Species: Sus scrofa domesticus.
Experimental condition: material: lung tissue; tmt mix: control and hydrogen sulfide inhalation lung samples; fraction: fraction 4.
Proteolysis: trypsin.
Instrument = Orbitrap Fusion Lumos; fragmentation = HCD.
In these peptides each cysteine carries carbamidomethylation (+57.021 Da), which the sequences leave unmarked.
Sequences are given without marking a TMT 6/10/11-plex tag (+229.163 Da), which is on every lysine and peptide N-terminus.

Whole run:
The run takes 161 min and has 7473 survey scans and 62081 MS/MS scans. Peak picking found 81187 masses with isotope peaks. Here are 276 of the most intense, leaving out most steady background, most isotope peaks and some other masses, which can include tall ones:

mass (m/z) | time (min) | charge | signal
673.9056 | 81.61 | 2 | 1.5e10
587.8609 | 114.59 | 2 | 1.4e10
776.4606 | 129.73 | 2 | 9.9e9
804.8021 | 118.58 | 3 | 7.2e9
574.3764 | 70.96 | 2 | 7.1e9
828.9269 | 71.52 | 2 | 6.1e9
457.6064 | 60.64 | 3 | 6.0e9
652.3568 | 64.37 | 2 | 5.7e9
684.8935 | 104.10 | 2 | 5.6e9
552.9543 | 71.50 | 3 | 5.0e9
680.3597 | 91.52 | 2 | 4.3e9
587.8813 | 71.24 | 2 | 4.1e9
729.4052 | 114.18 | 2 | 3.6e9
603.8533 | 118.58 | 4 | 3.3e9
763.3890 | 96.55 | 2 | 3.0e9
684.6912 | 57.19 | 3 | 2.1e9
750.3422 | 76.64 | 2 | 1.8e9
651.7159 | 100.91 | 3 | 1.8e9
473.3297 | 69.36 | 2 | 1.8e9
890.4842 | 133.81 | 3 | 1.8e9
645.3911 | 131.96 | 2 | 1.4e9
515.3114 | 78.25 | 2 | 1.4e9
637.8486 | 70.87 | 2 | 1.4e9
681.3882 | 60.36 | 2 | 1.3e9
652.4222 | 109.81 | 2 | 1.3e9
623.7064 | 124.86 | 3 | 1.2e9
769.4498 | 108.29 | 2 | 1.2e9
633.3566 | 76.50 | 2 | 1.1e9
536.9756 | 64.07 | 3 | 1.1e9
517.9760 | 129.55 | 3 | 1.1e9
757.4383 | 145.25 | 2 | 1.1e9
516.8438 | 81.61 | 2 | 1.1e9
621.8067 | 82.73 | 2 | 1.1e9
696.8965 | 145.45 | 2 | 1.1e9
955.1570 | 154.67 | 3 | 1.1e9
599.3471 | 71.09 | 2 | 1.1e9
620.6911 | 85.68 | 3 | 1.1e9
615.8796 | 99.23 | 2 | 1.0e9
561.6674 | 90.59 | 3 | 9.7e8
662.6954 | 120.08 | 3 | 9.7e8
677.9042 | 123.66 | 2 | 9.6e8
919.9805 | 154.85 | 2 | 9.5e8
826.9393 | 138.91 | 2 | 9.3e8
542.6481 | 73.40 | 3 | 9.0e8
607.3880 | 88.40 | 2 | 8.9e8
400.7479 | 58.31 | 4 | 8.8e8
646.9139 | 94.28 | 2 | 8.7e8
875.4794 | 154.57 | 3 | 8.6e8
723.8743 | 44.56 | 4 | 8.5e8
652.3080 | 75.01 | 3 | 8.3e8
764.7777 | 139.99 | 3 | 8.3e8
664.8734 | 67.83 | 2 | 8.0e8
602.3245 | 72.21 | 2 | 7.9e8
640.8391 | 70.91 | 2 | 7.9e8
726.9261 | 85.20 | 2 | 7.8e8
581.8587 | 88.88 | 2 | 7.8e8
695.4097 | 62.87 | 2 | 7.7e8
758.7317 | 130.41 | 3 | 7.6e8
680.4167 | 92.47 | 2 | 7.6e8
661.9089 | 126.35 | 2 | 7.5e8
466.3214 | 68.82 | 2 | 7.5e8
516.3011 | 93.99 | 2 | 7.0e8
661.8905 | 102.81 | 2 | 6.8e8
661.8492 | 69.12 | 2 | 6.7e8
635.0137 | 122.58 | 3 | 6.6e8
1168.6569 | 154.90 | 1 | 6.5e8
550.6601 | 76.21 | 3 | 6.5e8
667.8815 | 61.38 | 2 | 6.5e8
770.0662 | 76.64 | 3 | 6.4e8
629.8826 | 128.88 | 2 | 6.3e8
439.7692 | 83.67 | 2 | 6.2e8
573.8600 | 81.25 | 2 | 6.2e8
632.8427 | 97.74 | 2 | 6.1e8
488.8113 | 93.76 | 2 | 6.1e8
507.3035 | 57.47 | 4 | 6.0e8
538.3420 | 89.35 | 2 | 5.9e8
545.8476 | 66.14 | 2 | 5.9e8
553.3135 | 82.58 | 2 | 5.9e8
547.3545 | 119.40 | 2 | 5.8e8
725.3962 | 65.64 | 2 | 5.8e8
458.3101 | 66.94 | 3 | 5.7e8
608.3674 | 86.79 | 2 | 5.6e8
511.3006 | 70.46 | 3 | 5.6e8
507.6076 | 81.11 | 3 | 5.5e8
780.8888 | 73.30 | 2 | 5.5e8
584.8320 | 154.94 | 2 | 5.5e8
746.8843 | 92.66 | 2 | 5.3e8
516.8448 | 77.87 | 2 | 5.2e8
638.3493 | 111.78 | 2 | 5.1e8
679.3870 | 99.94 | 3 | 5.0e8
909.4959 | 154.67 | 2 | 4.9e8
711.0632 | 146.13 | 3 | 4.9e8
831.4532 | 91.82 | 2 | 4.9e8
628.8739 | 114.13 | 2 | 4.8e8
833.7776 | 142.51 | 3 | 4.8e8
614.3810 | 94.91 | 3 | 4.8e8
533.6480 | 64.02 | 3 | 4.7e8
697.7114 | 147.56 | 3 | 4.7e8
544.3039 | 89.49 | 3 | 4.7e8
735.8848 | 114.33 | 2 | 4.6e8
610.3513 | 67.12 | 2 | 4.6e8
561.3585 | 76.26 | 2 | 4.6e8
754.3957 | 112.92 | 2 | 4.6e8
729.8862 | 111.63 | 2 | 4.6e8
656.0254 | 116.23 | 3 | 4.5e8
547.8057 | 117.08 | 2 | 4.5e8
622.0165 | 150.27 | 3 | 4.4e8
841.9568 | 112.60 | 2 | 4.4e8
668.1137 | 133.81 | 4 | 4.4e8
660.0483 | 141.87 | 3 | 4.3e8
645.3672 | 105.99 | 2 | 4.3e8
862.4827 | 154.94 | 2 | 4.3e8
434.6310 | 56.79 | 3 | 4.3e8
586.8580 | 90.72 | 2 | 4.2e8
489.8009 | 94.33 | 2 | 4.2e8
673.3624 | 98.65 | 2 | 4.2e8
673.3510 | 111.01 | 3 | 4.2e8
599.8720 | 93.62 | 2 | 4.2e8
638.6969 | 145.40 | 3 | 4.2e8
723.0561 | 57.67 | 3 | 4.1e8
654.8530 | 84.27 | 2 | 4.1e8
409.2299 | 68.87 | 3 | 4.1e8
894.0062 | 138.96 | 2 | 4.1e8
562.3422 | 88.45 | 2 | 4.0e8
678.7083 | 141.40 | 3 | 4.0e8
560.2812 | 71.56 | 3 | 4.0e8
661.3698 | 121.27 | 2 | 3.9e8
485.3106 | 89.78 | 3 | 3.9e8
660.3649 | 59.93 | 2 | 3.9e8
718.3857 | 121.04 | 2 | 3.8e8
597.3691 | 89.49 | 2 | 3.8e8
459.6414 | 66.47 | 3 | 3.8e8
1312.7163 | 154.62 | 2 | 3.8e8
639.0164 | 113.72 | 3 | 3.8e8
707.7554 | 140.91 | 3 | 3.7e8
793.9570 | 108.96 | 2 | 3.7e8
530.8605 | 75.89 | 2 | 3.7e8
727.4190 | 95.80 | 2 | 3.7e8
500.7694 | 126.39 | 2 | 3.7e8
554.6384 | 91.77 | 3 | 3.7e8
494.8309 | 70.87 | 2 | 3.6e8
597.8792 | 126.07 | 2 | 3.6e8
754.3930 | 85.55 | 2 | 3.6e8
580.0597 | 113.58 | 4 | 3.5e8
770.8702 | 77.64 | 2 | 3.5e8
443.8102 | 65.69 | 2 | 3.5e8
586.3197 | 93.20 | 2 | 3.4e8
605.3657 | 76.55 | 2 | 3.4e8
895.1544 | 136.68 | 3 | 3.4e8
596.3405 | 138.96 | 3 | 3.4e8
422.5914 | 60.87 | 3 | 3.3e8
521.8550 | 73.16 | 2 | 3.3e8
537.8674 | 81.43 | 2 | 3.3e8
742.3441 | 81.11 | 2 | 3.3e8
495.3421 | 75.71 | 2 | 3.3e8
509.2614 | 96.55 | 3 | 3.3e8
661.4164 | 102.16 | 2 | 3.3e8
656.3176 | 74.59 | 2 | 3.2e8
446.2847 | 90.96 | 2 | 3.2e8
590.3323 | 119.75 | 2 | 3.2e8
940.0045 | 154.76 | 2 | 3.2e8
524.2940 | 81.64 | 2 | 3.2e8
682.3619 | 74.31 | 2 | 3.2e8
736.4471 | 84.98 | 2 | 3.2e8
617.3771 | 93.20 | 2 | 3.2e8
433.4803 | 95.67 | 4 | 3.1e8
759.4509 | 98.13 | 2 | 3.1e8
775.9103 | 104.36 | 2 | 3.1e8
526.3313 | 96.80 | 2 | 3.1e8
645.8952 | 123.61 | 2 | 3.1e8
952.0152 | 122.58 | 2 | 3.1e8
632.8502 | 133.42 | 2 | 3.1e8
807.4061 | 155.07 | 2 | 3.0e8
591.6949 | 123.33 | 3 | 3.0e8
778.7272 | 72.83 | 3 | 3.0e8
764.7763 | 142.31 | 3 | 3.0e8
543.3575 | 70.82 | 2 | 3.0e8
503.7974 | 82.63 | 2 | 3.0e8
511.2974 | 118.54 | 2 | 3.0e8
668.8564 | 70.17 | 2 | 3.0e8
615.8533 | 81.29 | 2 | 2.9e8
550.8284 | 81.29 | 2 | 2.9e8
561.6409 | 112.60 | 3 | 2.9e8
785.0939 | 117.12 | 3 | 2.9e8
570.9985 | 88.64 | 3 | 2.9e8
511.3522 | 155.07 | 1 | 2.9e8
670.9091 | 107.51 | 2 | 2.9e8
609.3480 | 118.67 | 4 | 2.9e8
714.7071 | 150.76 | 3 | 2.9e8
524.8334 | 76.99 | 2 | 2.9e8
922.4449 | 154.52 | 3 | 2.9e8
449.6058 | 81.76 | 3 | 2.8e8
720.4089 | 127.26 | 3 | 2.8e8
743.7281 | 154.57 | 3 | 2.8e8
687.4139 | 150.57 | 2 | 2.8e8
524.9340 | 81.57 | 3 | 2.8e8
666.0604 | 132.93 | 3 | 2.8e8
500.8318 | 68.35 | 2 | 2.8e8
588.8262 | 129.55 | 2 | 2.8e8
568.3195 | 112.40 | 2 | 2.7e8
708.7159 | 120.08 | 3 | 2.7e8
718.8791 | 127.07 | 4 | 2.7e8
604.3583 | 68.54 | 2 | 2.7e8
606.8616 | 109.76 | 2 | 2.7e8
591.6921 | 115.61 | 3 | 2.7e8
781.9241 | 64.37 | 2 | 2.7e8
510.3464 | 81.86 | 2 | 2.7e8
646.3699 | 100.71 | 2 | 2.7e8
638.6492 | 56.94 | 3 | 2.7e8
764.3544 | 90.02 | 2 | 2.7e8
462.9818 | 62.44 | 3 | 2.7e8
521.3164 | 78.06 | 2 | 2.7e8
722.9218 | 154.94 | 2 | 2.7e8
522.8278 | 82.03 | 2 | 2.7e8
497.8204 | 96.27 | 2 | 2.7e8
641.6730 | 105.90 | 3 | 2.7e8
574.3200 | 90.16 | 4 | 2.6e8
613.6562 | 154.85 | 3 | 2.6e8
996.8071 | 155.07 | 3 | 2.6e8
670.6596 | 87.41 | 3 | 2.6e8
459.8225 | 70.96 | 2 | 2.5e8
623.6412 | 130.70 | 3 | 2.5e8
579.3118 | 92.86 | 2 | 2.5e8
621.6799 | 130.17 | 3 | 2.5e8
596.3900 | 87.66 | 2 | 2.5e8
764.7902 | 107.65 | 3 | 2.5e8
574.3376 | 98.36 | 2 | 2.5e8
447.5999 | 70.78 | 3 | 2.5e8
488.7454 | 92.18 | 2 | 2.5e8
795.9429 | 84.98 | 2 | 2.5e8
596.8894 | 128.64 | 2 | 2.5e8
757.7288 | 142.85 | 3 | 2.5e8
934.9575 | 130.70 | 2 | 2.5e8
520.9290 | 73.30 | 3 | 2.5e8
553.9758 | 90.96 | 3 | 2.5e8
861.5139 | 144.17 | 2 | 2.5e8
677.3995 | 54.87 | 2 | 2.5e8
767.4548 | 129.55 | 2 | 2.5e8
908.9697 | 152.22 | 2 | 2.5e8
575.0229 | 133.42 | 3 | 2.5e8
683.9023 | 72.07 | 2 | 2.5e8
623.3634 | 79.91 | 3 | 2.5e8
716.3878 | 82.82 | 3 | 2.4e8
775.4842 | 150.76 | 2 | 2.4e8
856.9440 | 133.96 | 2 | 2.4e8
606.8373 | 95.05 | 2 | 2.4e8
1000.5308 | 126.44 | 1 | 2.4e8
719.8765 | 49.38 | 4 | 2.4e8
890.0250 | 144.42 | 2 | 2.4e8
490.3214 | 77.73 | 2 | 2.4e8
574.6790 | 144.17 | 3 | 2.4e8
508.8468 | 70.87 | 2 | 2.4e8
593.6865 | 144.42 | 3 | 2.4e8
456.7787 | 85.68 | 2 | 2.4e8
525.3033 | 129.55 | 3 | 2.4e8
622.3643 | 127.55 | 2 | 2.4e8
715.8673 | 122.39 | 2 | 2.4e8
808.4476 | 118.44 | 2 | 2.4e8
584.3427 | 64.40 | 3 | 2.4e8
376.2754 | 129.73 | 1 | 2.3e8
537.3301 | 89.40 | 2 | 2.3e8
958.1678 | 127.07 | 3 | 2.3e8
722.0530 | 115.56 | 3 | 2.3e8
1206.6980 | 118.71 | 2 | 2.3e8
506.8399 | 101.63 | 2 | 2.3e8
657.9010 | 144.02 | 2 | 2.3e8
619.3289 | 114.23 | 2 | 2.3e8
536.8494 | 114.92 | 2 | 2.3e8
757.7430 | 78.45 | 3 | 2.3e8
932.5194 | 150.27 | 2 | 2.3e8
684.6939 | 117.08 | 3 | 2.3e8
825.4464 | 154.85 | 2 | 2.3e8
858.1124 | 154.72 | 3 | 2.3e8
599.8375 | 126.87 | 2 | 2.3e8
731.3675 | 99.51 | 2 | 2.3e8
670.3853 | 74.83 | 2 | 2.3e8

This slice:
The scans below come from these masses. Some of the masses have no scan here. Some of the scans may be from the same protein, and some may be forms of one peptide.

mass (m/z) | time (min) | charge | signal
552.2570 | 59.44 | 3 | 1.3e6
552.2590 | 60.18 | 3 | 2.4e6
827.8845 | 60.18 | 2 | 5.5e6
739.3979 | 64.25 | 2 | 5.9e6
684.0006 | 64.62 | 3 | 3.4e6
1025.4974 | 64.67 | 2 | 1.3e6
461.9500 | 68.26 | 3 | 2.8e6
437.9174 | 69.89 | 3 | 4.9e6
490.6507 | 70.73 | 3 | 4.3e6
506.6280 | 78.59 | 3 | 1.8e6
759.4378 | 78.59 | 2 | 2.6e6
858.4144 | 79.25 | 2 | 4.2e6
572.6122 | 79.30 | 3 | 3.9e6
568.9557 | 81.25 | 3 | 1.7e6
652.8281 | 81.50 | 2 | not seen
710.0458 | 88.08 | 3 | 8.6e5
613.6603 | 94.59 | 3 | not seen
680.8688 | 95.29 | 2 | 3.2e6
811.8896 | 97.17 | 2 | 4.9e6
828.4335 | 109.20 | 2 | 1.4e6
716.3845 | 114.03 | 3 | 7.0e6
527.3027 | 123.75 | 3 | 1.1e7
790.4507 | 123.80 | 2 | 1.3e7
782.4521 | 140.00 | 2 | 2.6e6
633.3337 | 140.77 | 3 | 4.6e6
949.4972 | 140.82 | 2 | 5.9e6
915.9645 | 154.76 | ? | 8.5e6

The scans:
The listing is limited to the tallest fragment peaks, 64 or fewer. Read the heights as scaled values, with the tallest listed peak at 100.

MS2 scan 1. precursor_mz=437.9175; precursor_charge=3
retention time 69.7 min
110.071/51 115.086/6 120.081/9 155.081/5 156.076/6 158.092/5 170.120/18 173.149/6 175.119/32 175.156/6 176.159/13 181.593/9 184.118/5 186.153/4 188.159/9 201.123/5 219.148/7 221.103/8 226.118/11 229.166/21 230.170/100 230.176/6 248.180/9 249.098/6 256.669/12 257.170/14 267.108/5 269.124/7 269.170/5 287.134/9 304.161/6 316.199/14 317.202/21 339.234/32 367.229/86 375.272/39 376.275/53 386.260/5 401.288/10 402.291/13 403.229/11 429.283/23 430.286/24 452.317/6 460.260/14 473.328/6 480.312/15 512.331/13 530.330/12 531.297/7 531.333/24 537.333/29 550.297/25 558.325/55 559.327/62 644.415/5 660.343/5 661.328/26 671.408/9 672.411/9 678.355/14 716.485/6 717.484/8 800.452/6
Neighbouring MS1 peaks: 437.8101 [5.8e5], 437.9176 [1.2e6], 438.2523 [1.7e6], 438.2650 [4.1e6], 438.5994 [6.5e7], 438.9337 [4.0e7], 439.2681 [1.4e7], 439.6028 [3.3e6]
Matched peaks:
175.119: y1+
304.161: y2+
403.229: y3+
550.297: y4+
678.355: y5+
367.229: b1+
184.118: b1++
480.312: b2+
537.333: b3+
269.170: b3++
158.092: y1-NH3+
287.134: y2-NH3+
660.343: y5-H2O+
661.328: y5-NH3+
339.234: a1+
452.317: a2+
110.071: Imm-H
120.081: Imm-F
230.170: intact tag
Call: HLGPQFVER (confidence 99%)
Source protein: 5', 3'-nucleotidase, cytosolic (NT5C, A0A8D0RI96)

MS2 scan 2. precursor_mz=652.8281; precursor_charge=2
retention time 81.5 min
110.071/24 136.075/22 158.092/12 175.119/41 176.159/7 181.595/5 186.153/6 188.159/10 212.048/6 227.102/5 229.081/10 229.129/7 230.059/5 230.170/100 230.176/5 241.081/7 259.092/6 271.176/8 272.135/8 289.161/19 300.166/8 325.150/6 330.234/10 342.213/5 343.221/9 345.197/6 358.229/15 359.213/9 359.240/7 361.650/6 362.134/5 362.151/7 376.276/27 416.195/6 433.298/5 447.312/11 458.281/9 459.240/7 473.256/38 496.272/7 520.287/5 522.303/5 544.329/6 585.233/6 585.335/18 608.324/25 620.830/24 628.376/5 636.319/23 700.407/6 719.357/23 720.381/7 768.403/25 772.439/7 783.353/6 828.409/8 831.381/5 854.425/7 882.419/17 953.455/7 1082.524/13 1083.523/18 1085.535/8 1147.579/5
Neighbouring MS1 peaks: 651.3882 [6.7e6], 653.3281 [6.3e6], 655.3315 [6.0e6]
Matched peaks:
175.119: y1+
359.240: y3+
522.303: y4+
358.229: b1+
473.256: b2+
636.319: b3+
783.353: b4+
158.092: y1-NH3+
271.176: y2-NH3+
342.213: y3-NH3+
768.403: y6-CH4SO+
719.357: b4-CH4SO+
882.419: b5-CH4SO+
953.455: b6-CH4SO+
330.234: a1+
608.324: a3+
620.830: p-CH4SO++
136.075: Imm-Y
230.170: intact tag
Call: QDYM(ox)YALR (confidence 99%)
Source protein: NADH dehydrogenase [ubiquinone] 1 subunit C2 (NDUFC2, A0A4X1UCN9)

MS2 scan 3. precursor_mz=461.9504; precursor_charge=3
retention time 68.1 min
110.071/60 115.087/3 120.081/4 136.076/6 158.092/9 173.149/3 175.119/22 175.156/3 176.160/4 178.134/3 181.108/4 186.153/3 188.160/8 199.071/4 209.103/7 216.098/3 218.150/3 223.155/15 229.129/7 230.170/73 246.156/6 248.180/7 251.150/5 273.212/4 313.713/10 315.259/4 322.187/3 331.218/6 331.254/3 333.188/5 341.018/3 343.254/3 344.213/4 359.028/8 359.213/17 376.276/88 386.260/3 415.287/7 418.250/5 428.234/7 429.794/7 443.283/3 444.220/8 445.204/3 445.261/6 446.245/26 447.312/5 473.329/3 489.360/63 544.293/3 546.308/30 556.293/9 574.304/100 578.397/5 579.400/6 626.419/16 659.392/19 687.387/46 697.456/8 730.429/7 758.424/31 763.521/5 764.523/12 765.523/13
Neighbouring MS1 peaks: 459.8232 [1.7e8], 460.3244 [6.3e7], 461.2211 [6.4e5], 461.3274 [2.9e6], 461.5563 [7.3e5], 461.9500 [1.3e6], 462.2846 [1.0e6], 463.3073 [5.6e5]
Matched peaks:
376.276: y1+
489.360: y2+
626.419: y3+
313.713: y3++
697.456: y4+
359.213: b1+
446.245: b2+
574.304: b3+
687.387: b4+
758.424: b5+
428.234: b2-H2O+
556.293: b3-H2O+
331.218: a1+
418.250: a2+
546.308: a3+
659.392: a4+
730.429: a5+
181.108: internal AH-CO
209.103: internal AH
216.098: internal SQ
223.155: internal HI-CO
251.150: internal HI
322.187: internal LAH
110.071: Imm-H
230.170: intact tag
Call: ESQLAHIK (confidence 99%)
Source protein: E3 ubiquitin-protein ligase HUWE1 (HUWE1, A0A4X1V1Y8)

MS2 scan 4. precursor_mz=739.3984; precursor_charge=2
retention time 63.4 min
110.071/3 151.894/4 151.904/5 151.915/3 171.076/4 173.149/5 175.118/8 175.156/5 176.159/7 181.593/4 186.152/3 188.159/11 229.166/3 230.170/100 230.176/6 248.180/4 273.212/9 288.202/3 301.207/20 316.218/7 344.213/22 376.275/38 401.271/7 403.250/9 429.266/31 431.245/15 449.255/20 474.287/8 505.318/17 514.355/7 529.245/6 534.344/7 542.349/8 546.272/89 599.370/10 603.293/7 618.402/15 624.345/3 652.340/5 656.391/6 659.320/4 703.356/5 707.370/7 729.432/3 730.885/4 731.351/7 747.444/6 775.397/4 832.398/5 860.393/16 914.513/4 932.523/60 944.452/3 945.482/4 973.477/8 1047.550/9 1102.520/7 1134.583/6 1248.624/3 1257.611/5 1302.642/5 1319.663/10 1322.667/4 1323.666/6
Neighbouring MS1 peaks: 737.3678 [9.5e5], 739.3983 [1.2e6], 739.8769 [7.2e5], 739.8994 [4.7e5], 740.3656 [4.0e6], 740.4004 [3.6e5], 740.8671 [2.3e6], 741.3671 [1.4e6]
Matched peaks:
376.275: y1+
505.318: y2+
618.402: y3+
747.444: y4+
932.523: y6+
1047.550: y7+
1134.583: y8+
344.213: b1+
431.245: b2+
546.272: b3+
603.293: b4+
731.351: b5+
860.393: b6+
973.477: b7+
1102.520: b8+
729.432: y4-H2O+
914.513: y6-H2O+
529.245: b3-NH3+
316.218: a1+
403.250: a2+
703.356: a5+
832.398: a6+
945.482: a7+
730.885: p-NH3++
230.170: intact tag
Call: NSN(deam)GQELEK (confidence 99%)
Source protein: E3 ubiquitin-protein ligase HUWE1 (HUWE1, A0A4X1V1Y8)

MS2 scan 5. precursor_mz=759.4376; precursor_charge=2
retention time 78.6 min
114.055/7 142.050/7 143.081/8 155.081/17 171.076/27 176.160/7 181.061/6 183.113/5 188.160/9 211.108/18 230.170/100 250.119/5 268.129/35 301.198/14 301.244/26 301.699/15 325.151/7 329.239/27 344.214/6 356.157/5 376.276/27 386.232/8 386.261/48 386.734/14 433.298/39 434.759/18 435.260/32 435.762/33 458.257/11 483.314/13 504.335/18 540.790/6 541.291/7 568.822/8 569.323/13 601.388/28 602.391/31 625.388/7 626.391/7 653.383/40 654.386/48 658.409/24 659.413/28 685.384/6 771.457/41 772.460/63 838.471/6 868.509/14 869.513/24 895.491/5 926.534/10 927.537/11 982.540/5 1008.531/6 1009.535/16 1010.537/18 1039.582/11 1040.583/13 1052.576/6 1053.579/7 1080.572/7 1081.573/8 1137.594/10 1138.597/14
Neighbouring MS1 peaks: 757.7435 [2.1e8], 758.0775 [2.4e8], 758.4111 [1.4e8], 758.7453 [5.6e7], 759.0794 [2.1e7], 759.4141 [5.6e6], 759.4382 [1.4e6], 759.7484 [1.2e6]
Matched peaks:
376.276: y1+
344.214: b1+
458.257: b2+
685.384: b4+
1010.537: b7-NH3+
230.170: intact tag
Call: NNLNTQLDK (confidence 60%); NNLNQDTIK (confidence 30%)
More than one sequence is compatible with the scan.
Source protein: SR-related CTD associated factor 11 (SCAF11, A0A8D0M1D6), if the peptide is right

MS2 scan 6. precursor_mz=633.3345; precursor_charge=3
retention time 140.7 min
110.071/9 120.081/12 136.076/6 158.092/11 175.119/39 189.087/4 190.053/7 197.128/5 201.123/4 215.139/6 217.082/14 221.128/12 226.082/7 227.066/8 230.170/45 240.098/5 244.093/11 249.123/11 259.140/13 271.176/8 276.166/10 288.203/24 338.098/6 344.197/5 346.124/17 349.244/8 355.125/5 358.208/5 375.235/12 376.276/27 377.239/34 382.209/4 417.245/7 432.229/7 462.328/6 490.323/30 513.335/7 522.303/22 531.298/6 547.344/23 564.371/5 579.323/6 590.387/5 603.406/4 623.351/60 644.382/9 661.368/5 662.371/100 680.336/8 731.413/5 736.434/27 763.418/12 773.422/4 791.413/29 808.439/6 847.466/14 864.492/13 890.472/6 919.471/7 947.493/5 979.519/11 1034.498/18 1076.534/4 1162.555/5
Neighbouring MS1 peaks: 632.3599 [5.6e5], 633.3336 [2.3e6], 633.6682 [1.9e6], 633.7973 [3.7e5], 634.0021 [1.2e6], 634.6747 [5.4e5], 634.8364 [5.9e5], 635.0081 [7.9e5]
Matched peaks:
175.119: y1+
276.166: y2+
375.235: y3+
522.303: y4+
623.351: y5+
736.434: y6+
864.492: y7+
979.519: y8+
377.239: b1+
490.323: b2+
547.344: b3+
662.371: b4+
791.413: b5+
919.471: b6+
1034.498: b7+
1162.555: b8+
158.092: y1-NH3+
259.140: y2-NH3+
358.208: y3-NH3+
847.466: y7-NH3+
349.244: a1+
462.328: a2+
763.418: a5+
197.128: internal IT-H2O
201.123: internal VT
215.139: internal IT
221.128: internal TF-CO
244.093: internal QD
249.123: internal TF
120.081: Imm-F
230.170: intact tag
Call: FLGDEQDQITFVTR (confidence 99%)
Source protein: E3 ubiquitin-protein ligase HUWE1 (HUWE1, A0A4X1V1Y8)

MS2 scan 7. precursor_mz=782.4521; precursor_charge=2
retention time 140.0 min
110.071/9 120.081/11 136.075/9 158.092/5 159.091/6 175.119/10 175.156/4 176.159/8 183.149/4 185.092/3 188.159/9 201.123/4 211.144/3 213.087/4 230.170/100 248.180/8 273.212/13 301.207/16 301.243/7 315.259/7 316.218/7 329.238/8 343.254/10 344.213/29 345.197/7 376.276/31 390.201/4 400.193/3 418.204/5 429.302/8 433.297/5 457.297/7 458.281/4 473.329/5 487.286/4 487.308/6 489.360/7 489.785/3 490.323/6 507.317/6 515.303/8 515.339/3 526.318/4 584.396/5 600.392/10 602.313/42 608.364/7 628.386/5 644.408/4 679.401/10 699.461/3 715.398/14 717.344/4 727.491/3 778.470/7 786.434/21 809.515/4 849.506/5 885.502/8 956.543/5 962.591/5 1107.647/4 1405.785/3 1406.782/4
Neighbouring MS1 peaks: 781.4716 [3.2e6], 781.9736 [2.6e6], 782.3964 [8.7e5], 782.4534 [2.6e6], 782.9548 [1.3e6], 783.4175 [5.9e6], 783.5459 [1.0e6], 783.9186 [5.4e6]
Matched peaks:
376.276: y1+
507.317: y2+
608.364: y3+
679.401: y4+
778.470: y5+
849.506: y6+
962.591: y7+
301.207: b1+
487.286: b2+
602.313: b3+
715.398: b4+
786.434: b5+
885.502: b6+
956.543: b7+
273.212: a1+
159.091: Imm-W
230.170: intact tag
Call: AWDIAVATMK (confidence 99%)
Source protein: peptidylprolyl isomerase (A0A4X1ULG8)

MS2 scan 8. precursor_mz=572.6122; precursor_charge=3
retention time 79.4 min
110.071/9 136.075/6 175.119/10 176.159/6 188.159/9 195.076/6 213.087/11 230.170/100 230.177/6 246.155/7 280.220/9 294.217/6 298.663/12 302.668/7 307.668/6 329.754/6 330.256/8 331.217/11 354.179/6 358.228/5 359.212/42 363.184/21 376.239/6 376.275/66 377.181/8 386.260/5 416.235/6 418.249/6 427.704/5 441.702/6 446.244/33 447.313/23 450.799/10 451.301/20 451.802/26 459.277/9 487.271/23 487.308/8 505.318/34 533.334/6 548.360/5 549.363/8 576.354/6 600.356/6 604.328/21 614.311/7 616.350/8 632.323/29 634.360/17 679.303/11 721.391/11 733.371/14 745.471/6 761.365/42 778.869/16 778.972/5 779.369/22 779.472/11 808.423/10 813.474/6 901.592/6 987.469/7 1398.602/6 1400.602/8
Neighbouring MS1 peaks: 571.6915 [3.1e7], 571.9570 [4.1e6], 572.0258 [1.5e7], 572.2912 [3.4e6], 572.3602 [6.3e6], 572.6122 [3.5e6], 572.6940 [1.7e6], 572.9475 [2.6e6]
Matched peaks:
376.275: y1+
505.318: y2+
634.360: y3+
721.391: y4+
808.423: y5+
679.303: y9++
359.212: b1+
446.244: b2+
632.323: b3+
761.365: b4+
487.308: y2-H2O+
616.350: y3-H2O+
614.311: b3-H2O+
331.217: a1+
418.249: a2+
604.328: a3+
733.371: a4+
230.170: intact tag
Call: ESWEM(ox)SSEEK (confidence 99%)
Source protein: peptidylprolyl isomerase (A0A4X1ULG8)

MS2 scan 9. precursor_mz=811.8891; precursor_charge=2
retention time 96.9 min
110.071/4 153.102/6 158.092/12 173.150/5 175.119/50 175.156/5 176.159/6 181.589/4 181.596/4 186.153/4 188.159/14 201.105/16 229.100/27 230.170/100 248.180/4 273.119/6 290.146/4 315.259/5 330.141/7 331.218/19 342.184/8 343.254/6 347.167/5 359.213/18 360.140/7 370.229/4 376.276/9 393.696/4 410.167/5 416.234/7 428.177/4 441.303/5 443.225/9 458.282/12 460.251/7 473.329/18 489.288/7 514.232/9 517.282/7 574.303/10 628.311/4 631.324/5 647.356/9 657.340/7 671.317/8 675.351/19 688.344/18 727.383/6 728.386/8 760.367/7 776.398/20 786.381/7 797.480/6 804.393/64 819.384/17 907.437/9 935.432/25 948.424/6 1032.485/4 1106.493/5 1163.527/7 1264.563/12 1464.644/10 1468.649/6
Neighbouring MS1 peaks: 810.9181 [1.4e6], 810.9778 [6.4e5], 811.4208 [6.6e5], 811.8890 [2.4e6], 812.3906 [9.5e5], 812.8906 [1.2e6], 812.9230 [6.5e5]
Matched peaks:
175.119: y1+
290.146: y2+
347.167: y3+
460.251: y4+
688.344: y6+
819.384: y7+
948.424: y8+
1106.493: y10+
1264.563: y12+
359.213: b1+
416.234: b2+
517.282: b3+
574.303: b4+
675.351: b5+
804.393: b6+
935.432: b7+
1032.485: b8+
1163.527: b9+
158.092: y1-NH3+
273.119: y2-NH3+
330.141: y3-NH3+
443.225: y4-NH3+
671.317: y6-NH3+
657.340: b5-H2O+
786.381: b6-H2O+
331.218: a1+
489.288: a3+
647.356: a5+
776.398: a6+
907.437: a7+
201.105: internal MP-CO
229.100: internal MP
342.184: internal PMI
360.140: internal MPM
514.232: internal PMIGD
230.170: intact tag
Call: EGTGTEMPMIGDR (confidence 99%)
Source protein: peptidylprolyl isomerase (A0A4X1ULG8)

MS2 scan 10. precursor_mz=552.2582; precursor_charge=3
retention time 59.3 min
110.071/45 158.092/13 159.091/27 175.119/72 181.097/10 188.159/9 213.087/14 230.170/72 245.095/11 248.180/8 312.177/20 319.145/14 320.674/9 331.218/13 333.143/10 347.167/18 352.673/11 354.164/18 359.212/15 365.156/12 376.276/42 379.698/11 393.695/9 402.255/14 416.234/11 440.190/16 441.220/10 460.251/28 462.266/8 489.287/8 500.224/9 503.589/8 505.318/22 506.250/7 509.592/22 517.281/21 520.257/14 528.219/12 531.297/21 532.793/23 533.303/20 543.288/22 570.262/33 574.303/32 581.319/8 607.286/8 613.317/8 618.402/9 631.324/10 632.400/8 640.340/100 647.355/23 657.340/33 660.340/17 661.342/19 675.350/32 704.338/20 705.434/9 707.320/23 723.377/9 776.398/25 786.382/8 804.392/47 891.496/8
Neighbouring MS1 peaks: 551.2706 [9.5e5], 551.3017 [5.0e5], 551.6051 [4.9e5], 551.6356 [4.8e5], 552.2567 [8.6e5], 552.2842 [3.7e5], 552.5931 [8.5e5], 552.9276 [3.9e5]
Compared with scan 9, this peptide measures about 31.99 Da heavier. Shared peaks include scan 9's b2+, b3+, b4+, b5+, b6+, y1+, y3+ and y4+.
Matched peaks:
175.119: y1+
347.167: y3+
460.251: y4+
607.286: y5+
704.338: y6+
352.673: y6++
359.212: b1+
416.234: b2+
517.281: b3+
574.303: b4+
675.350: b5+
804.392: b6+
158.092: y1-NH3+
543.288: y5-CH4SO+
640.340: y6-CH4SO+
320.674: y6-CH4SO++
657.340: b5-H2O+
786.382: b6-H2O+
331.218: a1+
489.287: a3+
647.355: a5+
776.398: a6+
230.170: intact tag
Call: EGTGTEM(ox)PM(ox)IGDR (confidence 99%)
Source protein: peptidylprolyl isomerase (A0A4X1ULG8)

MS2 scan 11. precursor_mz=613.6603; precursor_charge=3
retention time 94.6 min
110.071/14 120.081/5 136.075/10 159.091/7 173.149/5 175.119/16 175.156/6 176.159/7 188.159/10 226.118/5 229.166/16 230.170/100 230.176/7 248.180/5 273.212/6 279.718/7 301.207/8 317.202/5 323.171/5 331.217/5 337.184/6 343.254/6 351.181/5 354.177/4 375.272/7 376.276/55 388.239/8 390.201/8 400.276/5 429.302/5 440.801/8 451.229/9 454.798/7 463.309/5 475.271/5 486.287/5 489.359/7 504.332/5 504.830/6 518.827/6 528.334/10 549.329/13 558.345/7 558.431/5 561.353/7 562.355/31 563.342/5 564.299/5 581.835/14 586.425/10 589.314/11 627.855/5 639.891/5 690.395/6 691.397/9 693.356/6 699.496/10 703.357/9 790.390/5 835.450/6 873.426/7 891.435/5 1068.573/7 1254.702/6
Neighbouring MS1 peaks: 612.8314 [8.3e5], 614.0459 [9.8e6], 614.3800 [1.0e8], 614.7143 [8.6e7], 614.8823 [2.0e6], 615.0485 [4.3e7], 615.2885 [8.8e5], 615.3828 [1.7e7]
Matched peaks:
376.276: y1+
562.355: y2+
835.450: y5+
317.202: b1+
388.239: b2+
475.271: b3+
589.314: b4+
703.357: b5+
790.390: b6+
891.435: b7+
873.426: b7-H2O+
159.091: Imm-W
230.170: intact tag
Call: SASNNSTIDSAWK (confidence 99%)
Source protein: E3 ubiquitin-protein ligase HUWE1 (HUWE1, A0A4X1V1Y8)

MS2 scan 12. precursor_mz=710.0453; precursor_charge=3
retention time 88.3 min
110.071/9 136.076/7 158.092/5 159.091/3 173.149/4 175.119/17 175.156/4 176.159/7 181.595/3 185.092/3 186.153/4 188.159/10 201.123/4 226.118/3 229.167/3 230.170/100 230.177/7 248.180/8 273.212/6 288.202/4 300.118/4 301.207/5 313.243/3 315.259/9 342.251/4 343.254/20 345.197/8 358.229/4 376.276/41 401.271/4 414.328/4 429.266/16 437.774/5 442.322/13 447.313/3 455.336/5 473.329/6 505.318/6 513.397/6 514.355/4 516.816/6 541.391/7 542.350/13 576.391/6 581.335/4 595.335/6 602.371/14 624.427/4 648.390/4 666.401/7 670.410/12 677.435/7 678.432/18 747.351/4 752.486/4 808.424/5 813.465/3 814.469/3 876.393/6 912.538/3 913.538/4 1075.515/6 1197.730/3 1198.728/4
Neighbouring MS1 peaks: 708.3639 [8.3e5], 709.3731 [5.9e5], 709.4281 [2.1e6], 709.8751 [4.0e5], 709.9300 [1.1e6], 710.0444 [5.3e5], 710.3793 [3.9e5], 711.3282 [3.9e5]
Against scan 8, this peptide measures about 412.30 Da heavier. The peaks in common include scan 8's y1+, y2+ and y5+.
Matched peaks:
376.276: y1+
505.318: y2+
808.424: y5+
301.207: b1+
437.774: b4++
595.335: b6++
273.212: a1+
159.091: Imm-W
230.170: intact tag
Call: AKESWEMSSEEK (confidence 99%)
Source protein: peptidylprolyl isomerase (A0A4X1ULG8)

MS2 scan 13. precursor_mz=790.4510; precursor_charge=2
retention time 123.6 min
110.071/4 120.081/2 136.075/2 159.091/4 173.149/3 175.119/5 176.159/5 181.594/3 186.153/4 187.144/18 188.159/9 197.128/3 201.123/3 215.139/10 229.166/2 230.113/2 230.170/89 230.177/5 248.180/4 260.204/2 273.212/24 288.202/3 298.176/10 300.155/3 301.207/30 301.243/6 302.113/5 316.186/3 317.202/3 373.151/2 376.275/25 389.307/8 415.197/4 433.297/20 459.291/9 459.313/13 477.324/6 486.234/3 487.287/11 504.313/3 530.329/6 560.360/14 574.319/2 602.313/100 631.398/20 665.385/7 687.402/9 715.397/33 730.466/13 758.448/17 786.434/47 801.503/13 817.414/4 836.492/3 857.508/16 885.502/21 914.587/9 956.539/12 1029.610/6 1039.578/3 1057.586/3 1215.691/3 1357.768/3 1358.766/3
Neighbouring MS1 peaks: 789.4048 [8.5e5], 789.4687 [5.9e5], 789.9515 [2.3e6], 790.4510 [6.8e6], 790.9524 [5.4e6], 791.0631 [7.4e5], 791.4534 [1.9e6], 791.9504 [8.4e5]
Compared with scan 7, this peptide measures about 16.00 Da heavier. Recurring here: that scan's b1+, b2+, b3+, b4+, b5+, b6+, b7+ and y1+.
Matched peaks:
376.275: y1+
301.207: b1+
487.287: b2+
602.313: b3+
715.397: b4+
786.434: b5+
885.502: b6+
956.539: b7+
1057.586: b8+
459.313: y2-CH4SO+
560.360: y3-CH4SO+
631.398: y4-CH4SO+
730.466: y5-CH4SO+
801.503: y6-CH4SO+
914.587: y7-CH4SO+
1029.610: y8-CH4SO+
1215.691: y9-CH4SO+
1039.578: b8-H2O+
273.212: a1+
459.291: a2+
574.319: a3+
687.402: a4+
857.508: a6+
758.448: p-CH4SO++
300.155: internal DIA
302.113: internal WD
415.197: internal WDI
486.234: internal WDIA
159.091: Imm-W
230.170: intact tag
Call: AWDIAVATM(ox)K (confidence 99%)
Source protein: peptidylprolyl isomerase (A0A4X1ULG8)

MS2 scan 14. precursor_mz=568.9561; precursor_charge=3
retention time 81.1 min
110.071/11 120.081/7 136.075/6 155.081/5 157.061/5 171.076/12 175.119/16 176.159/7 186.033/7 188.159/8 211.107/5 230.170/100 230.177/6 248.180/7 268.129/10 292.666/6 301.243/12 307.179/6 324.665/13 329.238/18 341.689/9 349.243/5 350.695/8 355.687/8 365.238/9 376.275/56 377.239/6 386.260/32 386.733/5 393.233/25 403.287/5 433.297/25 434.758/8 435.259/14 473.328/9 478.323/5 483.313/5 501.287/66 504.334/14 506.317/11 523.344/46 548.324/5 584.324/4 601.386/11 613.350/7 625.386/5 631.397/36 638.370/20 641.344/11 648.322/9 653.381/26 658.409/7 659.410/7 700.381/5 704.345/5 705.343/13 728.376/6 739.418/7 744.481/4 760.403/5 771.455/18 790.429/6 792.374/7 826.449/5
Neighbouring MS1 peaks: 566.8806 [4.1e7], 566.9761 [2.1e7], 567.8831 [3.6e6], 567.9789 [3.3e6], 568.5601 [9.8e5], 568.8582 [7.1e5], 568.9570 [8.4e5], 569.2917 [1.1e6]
Matched peaks:
376.275: y1+
523.344: y2+
638.370: y3+
739.418: y4+
826.449: y5+
329.238: b1+
386.260: b2+
501.287: b3+
648.322: b4+
705.343: b5+
792.374: b6+
506.317: y2-NH3+
584.324: b4-CH4SO+
641.344: b5-CH4SO+
728.376: b6-CH4SO+
301.243: a1+
120.081: Imm-F
230.170: intact tag
Call: VGDM(ox)GSSSTDFK (confidence 99%)
Source protein: E3 ubiquitin-protein ligase HUWE1 (HUWE1, A0A4X1V1Y8)

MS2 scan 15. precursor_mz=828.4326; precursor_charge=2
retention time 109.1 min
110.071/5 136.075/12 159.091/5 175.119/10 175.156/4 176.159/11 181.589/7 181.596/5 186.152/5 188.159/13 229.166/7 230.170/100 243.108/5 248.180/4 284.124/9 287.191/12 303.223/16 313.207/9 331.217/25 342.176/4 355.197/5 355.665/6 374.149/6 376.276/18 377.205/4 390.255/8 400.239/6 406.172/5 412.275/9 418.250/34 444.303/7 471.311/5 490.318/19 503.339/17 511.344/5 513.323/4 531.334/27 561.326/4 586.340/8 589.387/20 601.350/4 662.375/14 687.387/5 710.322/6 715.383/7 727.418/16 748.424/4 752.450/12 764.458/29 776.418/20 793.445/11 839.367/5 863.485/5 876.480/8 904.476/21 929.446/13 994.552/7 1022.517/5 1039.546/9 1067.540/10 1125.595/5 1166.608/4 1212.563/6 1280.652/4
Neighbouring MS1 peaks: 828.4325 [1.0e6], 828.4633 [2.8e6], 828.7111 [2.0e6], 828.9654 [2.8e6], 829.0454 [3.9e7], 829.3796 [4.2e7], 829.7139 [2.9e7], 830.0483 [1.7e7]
Matched peaks:
175.119: y1+
929.446: y7+
1212.563: y10+
331.217: b1+
444.303: b2+
727.418: b5+
303.223: a1+
136.075: Imm-Y
230.170: intact tag
Call: TLPADVQNYYSR (confidence 50%); something else (confidence 50%)
Source protein: SR-related CTD associated factor 11 (SCAF11, A0A8D0M1D6), if the peptide is right

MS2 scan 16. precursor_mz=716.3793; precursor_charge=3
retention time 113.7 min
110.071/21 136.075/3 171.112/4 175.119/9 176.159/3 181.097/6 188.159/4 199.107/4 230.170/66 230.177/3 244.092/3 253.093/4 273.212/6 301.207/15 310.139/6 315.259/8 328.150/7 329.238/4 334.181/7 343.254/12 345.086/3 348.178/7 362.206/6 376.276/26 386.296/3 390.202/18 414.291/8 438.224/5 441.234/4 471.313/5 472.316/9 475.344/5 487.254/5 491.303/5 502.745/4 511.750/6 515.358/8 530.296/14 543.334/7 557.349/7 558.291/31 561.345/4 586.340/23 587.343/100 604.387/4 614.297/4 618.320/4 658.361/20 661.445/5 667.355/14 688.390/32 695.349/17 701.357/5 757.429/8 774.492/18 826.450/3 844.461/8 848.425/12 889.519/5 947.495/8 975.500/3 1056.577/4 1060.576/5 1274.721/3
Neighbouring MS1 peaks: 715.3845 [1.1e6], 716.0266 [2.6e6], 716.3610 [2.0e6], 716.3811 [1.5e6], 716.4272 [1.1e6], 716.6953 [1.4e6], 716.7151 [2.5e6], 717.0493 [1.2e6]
Matched peaks:
376.276: y1+
475.344: y2+
661.445: y4+
329.238: b1+
557.349: b3+
757.429: b5+
844.461: b6+
975.500: b7+
614.297: b9++
826.450: b6-H2O+
110.071: Imm-H
230.170: intact tag
Call: VLDAESMHDCVSVVK (confidence 90%)
Source protein: E3 ubiquitin-protein ligase HUWE1 (HUWE1, A0A4X1V1Y8)

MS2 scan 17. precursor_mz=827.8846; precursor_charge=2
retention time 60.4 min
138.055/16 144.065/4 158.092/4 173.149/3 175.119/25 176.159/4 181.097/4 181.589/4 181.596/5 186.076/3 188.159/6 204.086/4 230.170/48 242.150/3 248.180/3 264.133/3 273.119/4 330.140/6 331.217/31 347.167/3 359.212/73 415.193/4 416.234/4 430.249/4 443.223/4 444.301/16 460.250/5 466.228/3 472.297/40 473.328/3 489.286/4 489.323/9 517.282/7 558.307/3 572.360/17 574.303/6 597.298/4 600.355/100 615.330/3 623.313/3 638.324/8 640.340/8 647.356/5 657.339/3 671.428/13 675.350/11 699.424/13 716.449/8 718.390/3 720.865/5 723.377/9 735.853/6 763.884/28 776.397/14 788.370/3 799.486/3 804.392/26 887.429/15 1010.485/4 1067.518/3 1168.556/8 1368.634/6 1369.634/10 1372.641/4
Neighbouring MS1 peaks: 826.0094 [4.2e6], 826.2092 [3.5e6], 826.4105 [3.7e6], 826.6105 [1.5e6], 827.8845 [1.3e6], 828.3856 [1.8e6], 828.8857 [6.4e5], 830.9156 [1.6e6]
The same neutral mass as scan 10, at another charge. Shared peaks include scan 10's b2+, b3+, b4+, b5+, b6+, y1+, y3+ and y4+.
Matched peaks:
175.119: y1+
347.167: y3+
460.250: y4+
359.212: b1+
416.234: b2+
517.282: b3+
574.303: b4+
675.350: b5+
804.392: b6+
158.092: y1-NH3+
273.119: y2-NH3+
330.140: y3-NH3+
443.223: y4-NH3+
640.340: y6-CH4SO+
657.339: b5-H2O+
887.429: b7-CH4SO+
331.217: a1+
489.286: a3+
647.356: a5+
776.397: a6+
230.170: intact tag
Call: EGTGTEM(ox)PM(ox)IGDR (confidence 99%)
Source protein: peptidylprolyl isomerase (A0A4X1ULG8)

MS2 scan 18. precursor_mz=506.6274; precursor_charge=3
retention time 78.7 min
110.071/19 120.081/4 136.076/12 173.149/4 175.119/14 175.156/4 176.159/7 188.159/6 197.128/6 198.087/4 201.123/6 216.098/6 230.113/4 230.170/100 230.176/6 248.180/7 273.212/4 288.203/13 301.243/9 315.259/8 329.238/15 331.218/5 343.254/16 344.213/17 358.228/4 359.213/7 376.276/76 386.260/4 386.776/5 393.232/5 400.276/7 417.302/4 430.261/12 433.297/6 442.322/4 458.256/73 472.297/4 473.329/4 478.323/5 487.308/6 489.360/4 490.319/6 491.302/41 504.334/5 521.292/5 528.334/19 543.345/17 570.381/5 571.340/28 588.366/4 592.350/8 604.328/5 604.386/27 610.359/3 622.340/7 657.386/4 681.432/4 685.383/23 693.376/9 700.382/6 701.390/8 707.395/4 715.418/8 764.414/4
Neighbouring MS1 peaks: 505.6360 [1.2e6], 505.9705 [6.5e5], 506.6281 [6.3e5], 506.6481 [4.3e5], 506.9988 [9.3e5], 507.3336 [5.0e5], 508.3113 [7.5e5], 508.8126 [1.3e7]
Matched peaks:
376.276: y1+
491.302: y2+
604.386: y3+
344.213: b1+
458.256: b2+
571.340: b3+
685.383: b4+
715.418: y4-NH3+
430.261: a2+
543.345: a3+
657.386: a4+
198.087: internal NT-H2O
216.098: internal NT
230.113: internal TQ
230.170: intact tag
Call: NNLNTQLDK (confidence 99%)
Source protein: SR-related CTD associated factor 11 (SCAF11, A0A8D0M1D6)
Likely also present: AGYTAAYSEK [z=3] - b2+ 358.228, b3+ 521.292, y3+ 592.350, b4+ 622.340, b5+ 693.376, b6+ 764.414

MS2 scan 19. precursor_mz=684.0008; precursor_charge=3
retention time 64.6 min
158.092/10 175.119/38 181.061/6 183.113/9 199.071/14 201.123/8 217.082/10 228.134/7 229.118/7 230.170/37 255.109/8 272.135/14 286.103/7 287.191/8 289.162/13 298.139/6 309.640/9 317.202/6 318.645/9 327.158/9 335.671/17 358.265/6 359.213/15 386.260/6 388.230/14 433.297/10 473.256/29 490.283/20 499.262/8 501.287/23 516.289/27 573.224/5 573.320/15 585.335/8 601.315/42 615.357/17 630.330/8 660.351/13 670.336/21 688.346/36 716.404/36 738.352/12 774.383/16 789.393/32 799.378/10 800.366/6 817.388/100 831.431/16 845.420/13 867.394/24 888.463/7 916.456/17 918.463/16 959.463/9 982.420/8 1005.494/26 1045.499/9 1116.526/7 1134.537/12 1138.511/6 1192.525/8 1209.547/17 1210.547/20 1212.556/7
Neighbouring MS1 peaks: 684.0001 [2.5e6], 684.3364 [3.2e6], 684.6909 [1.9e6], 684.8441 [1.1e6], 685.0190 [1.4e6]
Matched peaks:
175.119: y1+
289.162: y2+
388.230: y3+
516.289: y4+
615.357: y5+
716.404: y6+
831.431: y7+
918.463: y8+
1005.494: y9+
1134.537: y10+
359.213: b1+
473.256: b2+
601.315: b3+
688.346: b4+
817.388: b5+
916.456: b6+
1045.499: b7+
158.092: y1-NH3+
272.135: y2-NH3+
499.262: y4-NH3+
1116.526: y10-H2O+
670.336: b4-H2O+
799.378: b5-H2O+
800.366: b5-NH3+
573.320: a3+
660.351: a4+
789.393: a5+
888.463: a6+
183.113: internal TV-H2O
199.071: internal SE-H2O
201.123: internal TV
217.082: internal SE
228.134: internal VQ
229.118: internal EV
230.170: intact tag
Call: ENQSEVESSDTVQVNR (confidence 99%)
Source protein: SR-related CTD associated factor 11 (SCAF11, A0A8D0M1D6)
Likely also present: GVDESGANSFR [z=2] - b2+ 386.260, b3+ 501.287, b4+ 630.330, y7+ 738.352, b6+ 774.383, b7+ 845.420, y8+ 867.394, b8+ 959.463, y9+ 982.420

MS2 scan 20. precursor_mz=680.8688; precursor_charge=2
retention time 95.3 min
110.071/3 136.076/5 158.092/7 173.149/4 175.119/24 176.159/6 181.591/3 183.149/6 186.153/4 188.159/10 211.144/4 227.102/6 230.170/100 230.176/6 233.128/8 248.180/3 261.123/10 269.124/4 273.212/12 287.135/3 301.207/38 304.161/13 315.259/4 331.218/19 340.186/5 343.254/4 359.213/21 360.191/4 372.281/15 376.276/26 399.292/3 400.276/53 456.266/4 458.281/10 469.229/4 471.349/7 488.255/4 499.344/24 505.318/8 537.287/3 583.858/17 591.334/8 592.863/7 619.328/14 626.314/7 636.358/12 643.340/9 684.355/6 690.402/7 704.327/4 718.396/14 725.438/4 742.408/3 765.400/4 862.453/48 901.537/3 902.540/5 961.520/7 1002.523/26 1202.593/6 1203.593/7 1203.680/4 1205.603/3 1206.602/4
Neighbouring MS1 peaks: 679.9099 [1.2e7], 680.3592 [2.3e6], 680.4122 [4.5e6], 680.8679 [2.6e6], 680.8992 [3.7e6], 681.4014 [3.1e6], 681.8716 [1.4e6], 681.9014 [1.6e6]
Matched peaks:
175.119: y1+
304.161: y2+
643.340: y5+
742.408: y6+
1002.523: y8+
359.213: b1+
456.266: b2+
619.328: b3+
718.396: b4+
158.092: y1-NH3+
287.135: y2-NH3+
626.314: y5-NH3+
331.218: a1+
591.334: a3+
690.402: a4+
340.186: internal PLE
360.191: internal PYV
469.229: internal PLEE
136.076: Imm-Y
230.170: intact tag
Call: EPYVPLEER (confidence 99%)
Source protein: 5', 3'-nucleotidase, cytosolic (NT5C, A0A8D0RI96)
Likely also present: AVVPEMEK [z=2] - y1+ 376.276, b2+ 400.276, b3+ 499.344, y2+ 505.318, y3+ 636.358, b5+ 725.438, y4+ 765.400, y5+ 862.453, y6+ 961.520

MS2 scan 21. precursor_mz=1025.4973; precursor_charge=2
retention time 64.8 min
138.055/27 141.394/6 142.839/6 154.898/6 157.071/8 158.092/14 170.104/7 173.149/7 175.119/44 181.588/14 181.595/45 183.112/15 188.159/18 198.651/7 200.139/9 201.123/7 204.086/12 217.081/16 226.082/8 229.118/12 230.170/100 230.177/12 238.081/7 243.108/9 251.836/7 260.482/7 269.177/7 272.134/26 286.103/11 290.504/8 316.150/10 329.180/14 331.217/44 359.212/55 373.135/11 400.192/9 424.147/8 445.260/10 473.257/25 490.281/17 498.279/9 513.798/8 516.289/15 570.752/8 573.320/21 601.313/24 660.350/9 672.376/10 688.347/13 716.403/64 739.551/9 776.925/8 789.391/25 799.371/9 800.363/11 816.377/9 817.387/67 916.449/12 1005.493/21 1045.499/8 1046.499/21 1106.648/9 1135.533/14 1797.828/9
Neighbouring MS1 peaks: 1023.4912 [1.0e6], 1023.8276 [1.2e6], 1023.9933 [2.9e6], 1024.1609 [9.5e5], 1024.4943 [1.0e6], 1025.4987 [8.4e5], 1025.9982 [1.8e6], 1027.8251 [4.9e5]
Same neutral mass as scan 19, at another charge and at about the same time. Shared peaks include scan 19's b4+, b5+, b6+, b7+, y1+, y4+, y6+ and y9+.
Matched peaks:
175.119: y1+
516.289: y4+
716.403: y6+
1005.493: y9+
359.212: b1+
473.257: b2+
601.313: b3+
688.347: b4+
817.387: b5+
916.449: b6+
1045.499: b7+
158.092: y1-NH3+
272.134: y2-NH3+
498.279: y4-H2O+
799.371: b5-H2O+
800.363: b5-NH3+
331.217: a1+
445.260: a2+
573.320: a3+
660.350: a4+
789.391: a5+
183.112: internal TV-H2O
201.123: internal TV
217.081: internal SE
229.118: internal EV
243.108: internal NQ
316.150: internal SEV
329.180: internal TVQ
230.170: intact tag
Call: ENQSEVESSDTVQVNR (confidence 99%)
Source protein: SR-related CTD associated factor 11 (SCAF11, A0A8D0M1D6)

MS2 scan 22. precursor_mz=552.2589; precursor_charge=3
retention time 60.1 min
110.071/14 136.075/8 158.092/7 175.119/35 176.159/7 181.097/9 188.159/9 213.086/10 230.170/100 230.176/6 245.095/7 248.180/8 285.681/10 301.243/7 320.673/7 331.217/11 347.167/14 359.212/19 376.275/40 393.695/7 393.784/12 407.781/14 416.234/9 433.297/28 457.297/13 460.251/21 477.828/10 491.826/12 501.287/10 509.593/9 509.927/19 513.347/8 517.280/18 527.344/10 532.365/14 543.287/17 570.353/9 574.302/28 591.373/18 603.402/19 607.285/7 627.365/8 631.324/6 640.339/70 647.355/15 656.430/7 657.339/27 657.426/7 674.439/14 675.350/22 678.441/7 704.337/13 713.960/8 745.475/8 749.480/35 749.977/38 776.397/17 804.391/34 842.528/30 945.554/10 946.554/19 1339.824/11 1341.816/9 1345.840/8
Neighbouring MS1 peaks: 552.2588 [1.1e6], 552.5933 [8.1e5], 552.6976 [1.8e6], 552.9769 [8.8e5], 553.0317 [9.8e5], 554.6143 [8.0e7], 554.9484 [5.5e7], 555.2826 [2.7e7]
The same neutral mass as scan 17, at another charge and at about the same time. Recurring here: that scan's b2+, b3+, b4+, b5+, b6+, y1+, y3+ and y4+.
Matched peaks:
175.119: y1+
347.167: y3+
460.251: y4+
607.285: y5+
704.337: y6+
359.212: b1+
416.234: b2+
517.280: b3+
574.302: b4+
675.350: b5+
804.391: b6+
158.092: y1-NH3+
543.287: y5-CH4SO+
640.339: y6-CH4SO+
657.339: b5-H2O+
331.217: a1+
647.355: a5+
776.397: a6+
230.170: intact tag
Call: EGTGTEM(ox)PM(ox)IGDR (confidence 99%)
Source protein: peptidylprolyl isomerase (A0A4X1ULG8)

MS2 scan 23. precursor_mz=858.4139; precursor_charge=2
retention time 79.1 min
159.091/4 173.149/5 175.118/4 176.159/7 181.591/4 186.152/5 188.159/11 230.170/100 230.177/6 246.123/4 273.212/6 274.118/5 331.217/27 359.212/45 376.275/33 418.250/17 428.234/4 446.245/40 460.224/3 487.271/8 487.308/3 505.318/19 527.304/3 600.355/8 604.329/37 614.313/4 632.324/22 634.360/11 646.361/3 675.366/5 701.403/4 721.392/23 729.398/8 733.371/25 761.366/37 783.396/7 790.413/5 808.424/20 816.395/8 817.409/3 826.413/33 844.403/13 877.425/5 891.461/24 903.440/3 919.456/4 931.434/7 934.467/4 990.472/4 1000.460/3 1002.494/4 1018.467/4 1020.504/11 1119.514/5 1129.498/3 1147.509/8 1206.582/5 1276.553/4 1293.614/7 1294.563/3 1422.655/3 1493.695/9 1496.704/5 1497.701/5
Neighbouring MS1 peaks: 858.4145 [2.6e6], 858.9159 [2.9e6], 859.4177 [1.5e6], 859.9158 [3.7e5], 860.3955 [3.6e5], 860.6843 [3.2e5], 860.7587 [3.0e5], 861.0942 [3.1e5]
The same neutral mass as scan 8, at another charge and at about the same time. The peaks in common include that scan's b2+, b3+, b4+, y1+, y2+, y3+, y4+ and y5+.
Matched peaks:
376.275: y1+
505.318: y2+
634.360: y3+
721.392: y4+
808.424: y5+
359.212: b1+
446.245: b2+
632.324: b3+
761.366: b4+
487.308: y2-H2O+
790.413: y5-H2O+
891.461: y6-CH4SO+
1020.504: y7-CH4SO+
1206.582: y8-CH4SO+
1293.614: y9-CH4SO+
428.234: b2-H2O+
614.313: b3-H2O+
844.403: b5-CH4SO+
931.434: b6-CH4SO+
1018.467: b7-CH4SO+
1147.509: b8-CH4SO+
1276.553: b9-CH4SO+
331.217: a1+
418.250: a2+
604.329: a3+
733.371: a4+
826.413: p-CH4SO++
246.123: internal SW-CO
274.118: internal SW
159.091: Imm-W
230.170: intact tag
Call: ESWEM(ox)SSEEK (confidence 99%)
Source protein: peptidylprolyl isomerase (A0A4X1ULG8)

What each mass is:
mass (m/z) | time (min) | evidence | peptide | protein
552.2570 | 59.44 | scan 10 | EGTGTEM(ox)PM(ox)IGDR | peptidylprolyl isomerase (A0A4X1ULG8)
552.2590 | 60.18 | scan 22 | EGTGTEM(ox)PM(ox)IGDR | peptidylprolyl isomerase (A0A4X1ULG8)
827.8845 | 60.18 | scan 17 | EGTGTEM(ox)PM(ox)IGDR | peptidylprolyl isomerase (A0A4X1ULG8)
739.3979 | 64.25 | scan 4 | NSN(deam)GQELEK | HUWE1
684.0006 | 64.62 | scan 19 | ENQSEVESSDTVQVNR | SCAF11
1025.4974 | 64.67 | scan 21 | ENQSEVESSDTVQVNR | SCAF11
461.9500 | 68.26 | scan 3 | ESQLAHIK | HUWE1
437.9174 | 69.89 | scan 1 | HLGPQFVER | NT5C
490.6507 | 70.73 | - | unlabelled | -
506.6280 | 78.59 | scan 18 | NNLNTQLDK | SCAF11
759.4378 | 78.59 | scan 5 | NNLNTQLDK (uncertain) | SCAF11, if the peptide is right
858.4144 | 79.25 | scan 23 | ESWEM(ox)SSEEK | peptidylprolyl isomerase (A0A4X1ULG8)
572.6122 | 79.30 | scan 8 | ESWEM(ox)SSEEK | peptidylprolyl isomerase (A0A4X1ULG8)
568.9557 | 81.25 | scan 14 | VGDM(ox)GSSSTDFK | HUWE1
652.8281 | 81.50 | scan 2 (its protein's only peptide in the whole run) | QDYM(ox)YALR | NDUFC2 (rests on one peptide)
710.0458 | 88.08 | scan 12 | AKESWEMSSEEK | peptidylprolyl isomerase (A0A4X1ULG8)
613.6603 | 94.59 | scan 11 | SASNNSTIDSAWK | HUWE1
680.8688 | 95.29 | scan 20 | EPYVPLEER | NT5C
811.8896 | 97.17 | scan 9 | EGTGTEMPMIGDR | peptidylprolyl isomerase (A0A4X1ULG8)
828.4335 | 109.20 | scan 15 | TLPADVQNYYSR (uncertain) | SCAF11, if the peptide is right
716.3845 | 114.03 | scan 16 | VLDAESMHDCVSVVK | HUWE1
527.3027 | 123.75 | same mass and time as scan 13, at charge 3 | AWDIAVATM(ox)K | peptidylprolyl isomerase (A0A4X1ULG8)
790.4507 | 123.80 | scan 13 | AWDIAVATM(ox)K | peptidylprolyl isomerase (A0A4X1ULG8)
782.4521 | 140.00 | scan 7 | AWDIAVATMK | peptidylprolyl isomerase (A0A4X1ULG8)
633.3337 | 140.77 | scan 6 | FLGDEQDQITFVTR | HUWE1
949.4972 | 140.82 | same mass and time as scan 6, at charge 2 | FLGDEQDQITFVTR | HUWE1
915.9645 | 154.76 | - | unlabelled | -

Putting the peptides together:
- Scans 1 and 20: 2 peptides of 5', 3'-nucleotidase, cytosolic (NT5C, A0A8D0RI96). These scans cover residues 78-86 and 230-238 of its 321 residues.
- Scans 3, 4, 6, 11, 14 and 16: 6 peptides of E3 ubiquitin-protein ligase HUWE1 (HUWE1, A0A4X1V1Y8). These scans cover residues 418-431, 1672-1684, 1735-1743, 2698-2712, 3600-3611 and 3946-3953 of its 4415 residues.
- Scans 7, 8, 9, 10, 12, 13, 17, 22 and 23: 4 peptides of peptidylprolyl isomerase (A0A4X1ULG8). These scans cover residues 40-52, 89-98 and 255-266 of its 462 residues.
- Scans 18, 19 and 21: 2 peptides of SR-related CTD associated factor 11 (SCAF11, A0A8D0M1D6). These scans cover residues 421-436 and 663-671 of its 1455 residues. Scans 5 and 15 may belong here too.